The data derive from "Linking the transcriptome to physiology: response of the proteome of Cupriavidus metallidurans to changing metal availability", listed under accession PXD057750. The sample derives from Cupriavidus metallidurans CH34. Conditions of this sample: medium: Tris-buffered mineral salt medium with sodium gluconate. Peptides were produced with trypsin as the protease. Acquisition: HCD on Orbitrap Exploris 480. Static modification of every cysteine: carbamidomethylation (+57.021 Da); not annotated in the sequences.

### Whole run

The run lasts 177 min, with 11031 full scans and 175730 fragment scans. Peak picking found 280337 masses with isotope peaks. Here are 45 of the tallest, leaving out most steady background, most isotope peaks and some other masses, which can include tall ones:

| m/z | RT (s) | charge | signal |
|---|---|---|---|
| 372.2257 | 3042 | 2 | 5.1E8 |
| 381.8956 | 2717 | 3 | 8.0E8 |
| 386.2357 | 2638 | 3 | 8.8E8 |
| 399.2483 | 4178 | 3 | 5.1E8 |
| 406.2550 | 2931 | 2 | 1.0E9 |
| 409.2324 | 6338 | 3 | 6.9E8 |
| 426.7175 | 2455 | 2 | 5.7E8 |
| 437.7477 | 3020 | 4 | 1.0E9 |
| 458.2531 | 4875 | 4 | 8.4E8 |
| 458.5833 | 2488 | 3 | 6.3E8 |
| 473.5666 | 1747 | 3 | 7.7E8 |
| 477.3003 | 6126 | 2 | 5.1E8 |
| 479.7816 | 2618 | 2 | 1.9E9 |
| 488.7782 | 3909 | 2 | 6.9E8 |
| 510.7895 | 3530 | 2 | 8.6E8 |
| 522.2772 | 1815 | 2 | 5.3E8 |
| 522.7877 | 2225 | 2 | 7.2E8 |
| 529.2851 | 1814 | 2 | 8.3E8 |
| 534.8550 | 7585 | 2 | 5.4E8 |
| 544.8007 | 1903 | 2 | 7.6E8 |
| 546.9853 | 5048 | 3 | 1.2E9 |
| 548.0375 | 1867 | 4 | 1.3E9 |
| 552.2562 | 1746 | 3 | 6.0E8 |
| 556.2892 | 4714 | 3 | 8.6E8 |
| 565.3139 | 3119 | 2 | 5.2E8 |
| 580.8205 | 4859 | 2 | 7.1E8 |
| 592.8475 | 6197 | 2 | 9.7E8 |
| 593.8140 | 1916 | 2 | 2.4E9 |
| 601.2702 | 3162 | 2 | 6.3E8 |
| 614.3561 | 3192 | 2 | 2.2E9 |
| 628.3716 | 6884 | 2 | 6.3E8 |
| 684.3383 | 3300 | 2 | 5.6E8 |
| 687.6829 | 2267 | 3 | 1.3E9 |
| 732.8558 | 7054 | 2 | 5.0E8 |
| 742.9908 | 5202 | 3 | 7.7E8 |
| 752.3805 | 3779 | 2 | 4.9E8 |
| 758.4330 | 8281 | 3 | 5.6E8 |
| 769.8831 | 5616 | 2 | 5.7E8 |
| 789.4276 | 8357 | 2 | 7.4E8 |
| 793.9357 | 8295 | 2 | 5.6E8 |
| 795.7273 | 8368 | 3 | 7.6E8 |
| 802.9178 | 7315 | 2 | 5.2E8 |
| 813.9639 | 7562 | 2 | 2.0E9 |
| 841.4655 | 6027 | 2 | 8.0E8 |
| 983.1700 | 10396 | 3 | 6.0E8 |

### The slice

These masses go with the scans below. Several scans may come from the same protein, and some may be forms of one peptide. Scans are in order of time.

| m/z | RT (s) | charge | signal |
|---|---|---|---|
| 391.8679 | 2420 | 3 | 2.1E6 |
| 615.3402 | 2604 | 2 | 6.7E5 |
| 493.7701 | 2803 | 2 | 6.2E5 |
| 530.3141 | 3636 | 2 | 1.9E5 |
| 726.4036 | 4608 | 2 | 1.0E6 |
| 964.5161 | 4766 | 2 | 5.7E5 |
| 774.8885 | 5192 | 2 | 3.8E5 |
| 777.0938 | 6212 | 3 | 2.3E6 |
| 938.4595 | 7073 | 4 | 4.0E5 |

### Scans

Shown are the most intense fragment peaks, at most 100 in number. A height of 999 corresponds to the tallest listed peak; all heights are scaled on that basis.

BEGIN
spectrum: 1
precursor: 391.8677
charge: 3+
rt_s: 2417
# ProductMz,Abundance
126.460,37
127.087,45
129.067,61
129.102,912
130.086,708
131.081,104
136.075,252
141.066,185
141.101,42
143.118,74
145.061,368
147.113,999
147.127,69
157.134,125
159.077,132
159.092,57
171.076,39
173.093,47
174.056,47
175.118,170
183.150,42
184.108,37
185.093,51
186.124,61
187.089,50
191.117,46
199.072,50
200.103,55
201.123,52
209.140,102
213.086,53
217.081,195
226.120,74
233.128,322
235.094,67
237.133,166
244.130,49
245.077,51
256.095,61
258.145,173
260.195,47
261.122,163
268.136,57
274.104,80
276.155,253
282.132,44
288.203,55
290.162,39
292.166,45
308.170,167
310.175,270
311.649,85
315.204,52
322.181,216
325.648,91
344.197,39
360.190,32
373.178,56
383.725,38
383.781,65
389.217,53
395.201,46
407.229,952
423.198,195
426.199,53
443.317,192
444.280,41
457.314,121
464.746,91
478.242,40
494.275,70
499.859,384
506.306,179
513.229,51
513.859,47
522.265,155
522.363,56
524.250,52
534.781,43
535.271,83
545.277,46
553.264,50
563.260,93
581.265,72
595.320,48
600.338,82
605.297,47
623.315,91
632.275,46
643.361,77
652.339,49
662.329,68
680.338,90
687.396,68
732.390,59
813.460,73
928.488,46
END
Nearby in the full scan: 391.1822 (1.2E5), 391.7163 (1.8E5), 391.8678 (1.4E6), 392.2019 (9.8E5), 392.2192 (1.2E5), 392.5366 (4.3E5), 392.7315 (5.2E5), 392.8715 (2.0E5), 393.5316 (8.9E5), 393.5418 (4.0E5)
What each peak is:
129.102 y(1)-H2O
130.086 y(1)-NH3
136.075 Y immonium
145.061 b(2)
147.113 y(1)
256.095 internal GTD-H2O
274.104 internal GTD
292.166 y(2)-H2O
308.170 internal GLH
310.175 y(2)
322.181 y(5)(2+)
325.648 b(7)-H2O(2+)
360.190 internal VPY
389.217 y(3)-H2O
407.229 y(3)
423.198 internal DGLH
464.746 y(8)(2+)
513.229 b(6)-H2O
534.781 y(10)-H2O(2+)
535.271 y(10)-NH3(2+)
643.361 y(5)
813.460 y(7)
928.488 y(8)
What it could be:
  SGTDGLHVPYK | 99%
From: Extra-cytoplasmic Solute Receptor (bug, Q1LQ55)

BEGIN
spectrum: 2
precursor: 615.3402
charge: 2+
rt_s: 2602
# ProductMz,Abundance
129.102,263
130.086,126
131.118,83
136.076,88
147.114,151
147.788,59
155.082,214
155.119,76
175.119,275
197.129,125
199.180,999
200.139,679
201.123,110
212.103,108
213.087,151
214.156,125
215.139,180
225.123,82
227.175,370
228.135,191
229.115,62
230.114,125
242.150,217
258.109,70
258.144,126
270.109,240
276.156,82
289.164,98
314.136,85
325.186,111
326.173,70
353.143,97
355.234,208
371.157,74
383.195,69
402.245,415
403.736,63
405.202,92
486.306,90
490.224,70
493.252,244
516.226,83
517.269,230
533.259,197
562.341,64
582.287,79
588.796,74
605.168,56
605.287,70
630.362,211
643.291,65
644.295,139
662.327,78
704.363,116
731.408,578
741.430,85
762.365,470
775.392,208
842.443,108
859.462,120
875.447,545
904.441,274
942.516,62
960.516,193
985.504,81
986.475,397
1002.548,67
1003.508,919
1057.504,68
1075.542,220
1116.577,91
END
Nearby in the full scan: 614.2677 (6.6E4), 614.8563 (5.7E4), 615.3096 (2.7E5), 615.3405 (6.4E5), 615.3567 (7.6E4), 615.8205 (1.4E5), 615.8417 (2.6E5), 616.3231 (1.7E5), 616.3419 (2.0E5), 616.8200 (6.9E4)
What each peak is:
129.102 y(1)-H2O
130.086 y(1)-NH3
147.114 y(1)
197.129 internal LT-H2O
199.180 a(2)
212.103 internal TQ-H2O
214.156 internal LQ-CO
215.139 internal LT
227.175 b(2)
230.114 internal TQ
242.150 internal LQ
258.109 internal QE
258.144 y(2)-H2O
276.156 y(2)
355.234 b(3)
405.202 y(3)
493.252 y(8)-H2O(2+)
516.226 y(4)-NH3
533.259 y(4)
644.295 y(5)-NH3
762.365 y(6)
875.447 y(7)
985.504 y(8)-H2O
986.475 y(8)-NH3
1003.508 y(8)
1116.577 y(9)
What it could be:
  ILQLTQQEEK | 99%
From: Ribosomal protein S3AE (Rmet_1190, Q1LP50)
Probable second peptide in the scan: GPDTQTIDLGGR (2+), giving b(2) 155.082, y(1) 175.119, b(3) 270.109, y(3) 289.164, b(4) 371.157, y(4) 402.245, y(6) 630.362, y(7) 731.408, y(8) 859.462, y(9) 960.516, y(10) 1075.542

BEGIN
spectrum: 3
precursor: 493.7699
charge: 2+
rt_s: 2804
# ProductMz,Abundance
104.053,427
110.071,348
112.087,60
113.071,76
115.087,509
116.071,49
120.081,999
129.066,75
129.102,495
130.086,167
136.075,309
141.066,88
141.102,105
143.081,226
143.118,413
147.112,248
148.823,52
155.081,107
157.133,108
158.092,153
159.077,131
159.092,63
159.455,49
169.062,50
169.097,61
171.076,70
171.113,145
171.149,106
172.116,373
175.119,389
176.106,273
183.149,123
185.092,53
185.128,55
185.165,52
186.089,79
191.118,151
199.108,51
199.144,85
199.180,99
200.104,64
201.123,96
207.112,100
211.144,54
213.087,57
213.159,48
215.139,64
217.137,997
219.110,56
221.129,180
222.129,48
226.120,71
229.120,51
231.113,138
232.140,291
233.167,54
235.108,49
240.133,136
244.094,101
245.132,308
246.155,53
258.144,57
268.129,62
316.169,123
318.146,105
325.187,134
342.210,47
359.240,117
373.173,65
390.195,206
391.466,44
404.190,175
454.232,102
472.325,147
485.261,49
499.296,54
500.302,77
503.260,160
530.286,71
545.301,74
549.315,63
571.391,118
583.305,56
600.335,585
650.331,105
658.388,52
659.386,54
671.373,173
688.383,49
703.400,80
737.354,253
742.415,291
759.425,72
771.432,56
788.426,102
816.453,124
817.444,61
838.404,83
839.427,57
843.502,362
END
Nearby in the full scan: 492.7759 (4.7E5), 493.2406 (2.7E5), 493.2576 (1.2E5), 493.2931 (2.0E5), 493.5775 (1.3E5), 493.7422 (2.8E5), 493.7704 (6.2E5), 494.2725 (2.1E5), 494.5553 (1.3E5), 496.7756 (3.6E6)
What each peak is:
104.053 M immonium
129.102 y(1)-H2O
130.086 y(1)-NH3
147.112 y(1)
217.137 a(2)
240.133 internal AAP
245.132 b(2)
258.144 y(2)-H2O
316.169 b(3)
325.187 internal PLN
373.173 y(3)-NH3
390.195 y(3)
454.232 internal PLNE
485.261 precursor-NH3(2+)
583.305 y(5)-NH3
600.335 y(5)
671.373 y(6)
742.415 y(7)
What it could be:
  MLAAPLNEK | 80%
From: Extra-cytoplasmic Solute Receptor (bug, Q1LQ55), if the peptide is right
Probable second peptide in the scan: AAGGSAVLLAR (2+), giving b(2) 143.081, y(1) 175.119, b(3) 200.104, y(2) 246.155, y(3) 359.240, y(4) 472.325, y(5) 571.391, y(9) 843.502

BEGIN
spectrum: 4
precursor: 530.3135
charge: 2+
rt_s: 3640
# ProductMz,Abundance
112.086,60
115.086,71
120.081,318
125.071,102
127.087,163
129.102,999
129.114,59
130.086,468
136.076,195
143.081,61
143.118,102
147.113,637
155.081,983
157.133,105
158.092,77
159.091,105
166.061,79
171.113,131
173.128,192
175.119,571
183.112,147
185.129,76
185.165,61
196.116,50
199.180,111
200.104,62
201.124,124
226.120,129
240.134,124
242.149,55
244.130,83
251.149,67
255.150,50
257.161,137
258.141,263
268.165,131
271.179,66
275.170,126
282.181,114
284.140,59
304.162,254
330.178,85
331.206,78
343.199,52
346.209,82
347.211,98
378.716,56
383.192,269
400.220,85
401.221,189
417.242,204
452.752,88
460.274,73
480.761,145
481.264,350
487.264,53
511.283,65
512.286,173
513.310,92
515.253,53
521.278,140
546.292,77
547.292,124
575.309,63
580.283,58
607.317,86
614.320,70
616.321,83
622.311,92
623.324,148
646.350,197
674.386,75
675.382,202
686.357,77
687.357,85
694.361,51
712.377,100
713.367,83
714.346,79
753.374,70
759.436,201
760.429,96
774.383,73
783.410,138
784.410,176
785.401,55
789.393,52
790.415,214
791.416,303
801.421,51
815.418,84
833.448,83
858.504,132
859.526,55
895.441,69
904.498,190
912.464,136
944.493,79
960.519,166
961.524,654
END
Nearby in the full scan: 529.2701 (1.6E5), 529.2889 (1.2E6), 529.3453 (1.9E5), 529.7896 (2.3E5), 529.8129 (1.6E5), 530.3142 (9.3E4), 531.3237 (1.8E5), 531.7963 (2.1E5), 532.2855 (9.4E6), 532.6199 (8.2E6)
What each peak is: -
What it could be: not identified

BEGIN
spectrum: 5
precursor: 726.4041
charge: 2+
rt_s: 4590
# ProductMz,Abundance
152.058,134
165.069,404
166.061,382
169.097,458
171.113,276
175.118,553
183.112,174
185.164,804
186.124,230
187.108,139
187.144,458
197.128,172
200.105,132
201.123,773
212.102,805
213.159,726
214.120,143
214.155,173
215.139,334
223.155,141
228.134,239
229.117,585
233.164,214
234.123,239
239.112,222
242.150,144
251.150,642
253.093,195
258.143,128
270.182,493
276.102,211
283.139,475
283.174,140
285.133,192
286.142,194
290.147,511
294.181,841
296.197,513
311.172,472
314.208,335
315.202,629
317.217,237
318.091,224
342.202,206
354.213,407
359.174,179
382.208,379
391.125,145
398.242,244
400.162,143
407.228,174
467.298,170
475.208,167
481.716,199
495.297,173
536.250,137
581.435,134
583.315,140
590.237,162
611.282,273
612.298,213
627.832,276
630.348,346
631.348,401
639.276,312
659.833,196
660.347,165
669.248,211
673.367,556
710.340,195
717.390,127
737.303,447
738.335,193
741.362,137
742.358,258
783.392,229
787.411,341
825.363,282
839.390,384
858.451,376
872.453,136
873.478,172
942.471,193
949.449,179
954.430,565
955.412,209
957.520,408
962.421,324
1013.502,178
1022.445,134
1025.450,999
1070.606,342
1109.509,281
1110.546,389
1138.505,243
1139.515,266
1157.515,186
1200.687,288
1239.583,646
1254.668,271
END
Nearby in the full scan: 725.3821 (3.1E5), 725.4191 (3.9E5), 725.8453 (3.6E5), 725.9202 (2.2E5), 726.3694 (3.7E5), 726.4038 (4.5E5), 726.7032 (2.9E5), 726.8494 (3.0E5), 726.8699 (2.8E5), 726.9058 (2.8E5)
What each peak is:
169.097 b(2)
201.123 y(2)-NH3
283.139 b(3)
315.202 y(3)
354.213 a(4)
382.208 b(4)
467.298 a(5)
495.297 b(5)
673.367 y(6)
717.390 precursor-H2O(2+)
787.411 y(7)
858.451 y(8)
957.520 y(9)
1070.606 y(10)
What it could be:
  APNVLVANPNFPAK | 99%
From: Extra-cytoplasmic Solute Receptor (bug, Q1LQ55)
Probable second peptide in the scan: IVTLADTVYADDR (2+), giving y(1) 175.118, b(2) 213.159, y(2) 290.147, b(3) 314.208, y(5) 639.276, y(7) 839.390, y(9) 1025.450, y(11) 1239.583

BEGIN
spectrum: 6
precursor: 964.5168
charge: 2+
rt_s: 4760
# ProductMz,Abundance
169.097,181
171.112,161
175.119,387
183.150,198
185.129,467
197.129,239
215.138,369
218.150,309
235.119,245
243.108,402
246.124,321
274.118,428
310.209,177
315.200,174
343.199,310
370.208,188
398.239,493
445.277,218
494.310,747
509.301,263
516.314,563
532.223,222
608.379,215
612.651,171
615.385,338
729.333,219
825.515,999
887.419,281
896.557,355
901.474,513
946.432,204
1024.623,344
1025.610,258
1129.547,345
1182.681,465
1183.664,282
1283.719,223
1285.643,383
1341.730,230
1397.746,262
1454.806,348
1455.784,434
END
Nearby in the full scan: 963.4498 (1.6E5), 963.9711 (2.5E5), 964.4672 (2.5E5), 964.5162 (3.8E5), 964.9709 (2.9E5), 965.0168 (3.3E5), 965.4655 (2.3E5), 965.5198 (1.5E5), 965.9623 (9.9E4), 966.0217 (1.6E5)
What each peak is: -
What it could be: none found

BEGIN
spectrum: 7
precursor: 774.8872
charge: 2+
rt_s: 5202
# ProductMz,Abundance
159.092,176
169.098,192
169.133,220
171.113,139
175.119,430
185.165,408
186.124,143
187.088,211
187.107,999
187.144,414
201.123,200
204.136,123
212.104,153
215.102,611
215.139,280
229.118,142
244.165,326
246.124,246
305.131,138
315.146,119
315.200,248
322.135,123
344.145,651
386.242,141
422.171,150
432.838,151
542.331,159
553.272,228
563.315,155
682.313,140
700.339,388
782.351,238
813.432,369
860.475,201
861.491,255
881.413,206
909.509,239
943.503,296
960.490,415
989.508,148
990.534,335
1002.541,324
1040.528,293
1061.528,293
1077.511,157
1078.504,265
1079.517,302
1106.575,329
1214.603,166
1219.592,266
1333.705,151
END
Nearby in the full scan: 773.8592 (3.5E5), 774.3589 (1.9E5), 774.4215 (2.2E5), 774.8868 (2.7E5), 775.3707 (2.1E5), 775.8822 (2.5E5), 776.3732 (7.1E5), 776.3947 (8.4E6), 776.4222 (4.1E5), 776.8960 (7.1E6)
What each peak is:
159.092 W immonium
187.107 a(2)
215.102 b(2)
244.165 y(2)
315.200 y(3)
344.145 b(3)
386.242 y(4)
542.331 y(6)
943.503 y(9)
1106.575 y(10)
What it could be:
  DVEVYSWQGVAAPK | 99%
From: Extra-cytoplasmic Solute Receptor (bug, Q1LQ55)

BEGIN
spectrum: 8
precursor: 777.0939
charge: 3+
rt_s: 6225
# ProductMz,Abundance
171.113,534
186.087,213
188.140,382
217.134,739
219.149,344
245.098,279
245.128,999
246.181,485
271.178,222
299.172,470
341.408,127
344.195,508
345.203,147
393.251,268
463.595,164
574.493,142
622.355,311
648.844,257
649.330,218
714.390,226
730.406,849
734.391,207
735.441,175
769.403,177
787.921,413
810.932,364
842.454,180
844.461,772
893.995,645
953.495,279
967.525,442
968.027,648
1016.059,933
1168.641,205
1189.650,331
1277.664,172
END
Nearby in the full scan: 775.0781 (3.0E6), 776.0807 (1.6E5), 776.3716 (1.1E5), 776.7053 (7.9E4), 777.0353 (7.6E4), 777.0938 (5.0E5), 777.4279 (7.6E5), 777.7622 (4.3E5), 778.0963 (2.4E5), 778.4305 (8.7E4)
What each peak is:
171.113 b(2)
186.087 internal GQ
217.134 internal PF-CO
245.128 internal PF
246.181 y(2)
271.178 a(3)
299.172 b(3)
344.195 internal PFV
393.251 y(3)
622.355 y(6)
730.406 y(15)(2+)
735.441 y(7)
787.921 y(16)(2+)
844.461 y(17)(2+)
893.995 y(18)(2+)
967.525 y(19)(2+)
968.027 y(19)(2+) M+1
1016.059 y(20)(2+)
1189.650 y(13)
1277.664 b(12)-NH3
What it could be:
  LGQPFVIDNRPGATGAIGATFVK | 99%
From: Extra-cytoplasmic Solute Receptor (bug, Q1LQ55)

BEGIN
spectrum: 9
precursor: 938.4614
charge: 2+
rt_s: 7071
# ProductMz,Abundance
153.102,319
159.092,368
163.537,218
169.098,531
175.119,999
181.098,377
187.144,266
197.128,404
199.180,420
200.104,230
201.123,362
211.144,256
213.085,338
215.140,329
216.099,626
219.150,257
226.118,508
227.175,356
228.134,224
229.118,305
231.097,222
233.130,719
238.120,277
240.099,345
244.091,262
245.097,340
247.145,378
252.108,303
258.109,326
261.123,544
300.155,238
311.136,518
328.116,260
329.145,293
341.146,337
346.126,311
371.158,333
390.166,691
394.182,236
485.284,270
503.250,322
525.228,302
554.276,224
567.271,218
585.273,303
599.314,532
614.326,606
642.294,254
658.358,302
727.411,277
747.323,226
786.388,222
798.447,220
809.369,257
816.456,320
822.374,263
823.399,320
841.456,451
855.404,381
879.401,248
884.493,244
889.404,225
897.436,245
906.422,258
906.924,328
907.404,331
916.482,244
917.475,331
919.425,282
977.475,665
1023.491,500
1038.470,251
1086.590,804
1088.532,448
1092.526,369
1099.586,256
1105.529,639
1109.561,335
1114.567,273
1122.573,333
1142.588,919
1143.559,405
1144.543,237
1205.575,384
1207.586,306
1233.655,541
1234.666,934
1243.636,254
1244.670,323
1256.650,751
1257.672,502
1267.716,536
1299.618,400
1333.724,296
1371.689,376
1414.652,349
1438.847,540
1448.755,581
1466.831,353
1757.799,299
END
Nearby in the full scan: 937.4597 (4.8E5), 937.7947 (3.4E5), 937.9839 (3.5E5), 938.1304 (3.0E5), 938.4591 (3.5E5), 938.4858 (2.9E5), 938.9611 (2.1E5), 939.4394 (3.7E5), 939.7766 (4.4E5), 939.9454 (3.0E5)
What each peak is: -
What it could be: unidentified

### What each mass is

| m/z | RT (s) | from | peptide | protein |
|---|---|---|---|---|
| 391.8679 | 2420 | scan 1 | SGTDGLHVPYK | bug |
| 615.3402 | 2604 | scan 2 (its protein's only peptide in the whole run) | ILQLTQQEEK | Ribosomal protein S3AE (Q1LP50) (rests on one peptide) |
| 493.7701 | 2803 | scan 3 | MLAAPLNEK (uncertain) | bug, if the peptide is right |
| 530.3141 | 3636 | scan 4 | unknown | - |
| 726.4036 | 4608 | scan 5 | APNVLVANPNFPAK | bug |
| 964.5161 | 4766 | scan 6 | unknown | - |
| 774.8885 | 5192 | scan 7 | DVEVYSWQGVAAPK | bug |
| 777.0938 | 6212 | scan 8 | LGQPFVIDNRPGATGAIGATFVK | bug |
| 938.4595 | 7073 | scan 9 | unknown | - |

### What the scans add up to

- Scans 1, 5, 7 and 8: 4 peptides of Extra-cytoplasmic Solute Receptor (bug, Q1LQ55). These scans cover residues 86-108, 152-165, 203-213 and 273-286 of its 351 residues. Scan 3 may belong here too.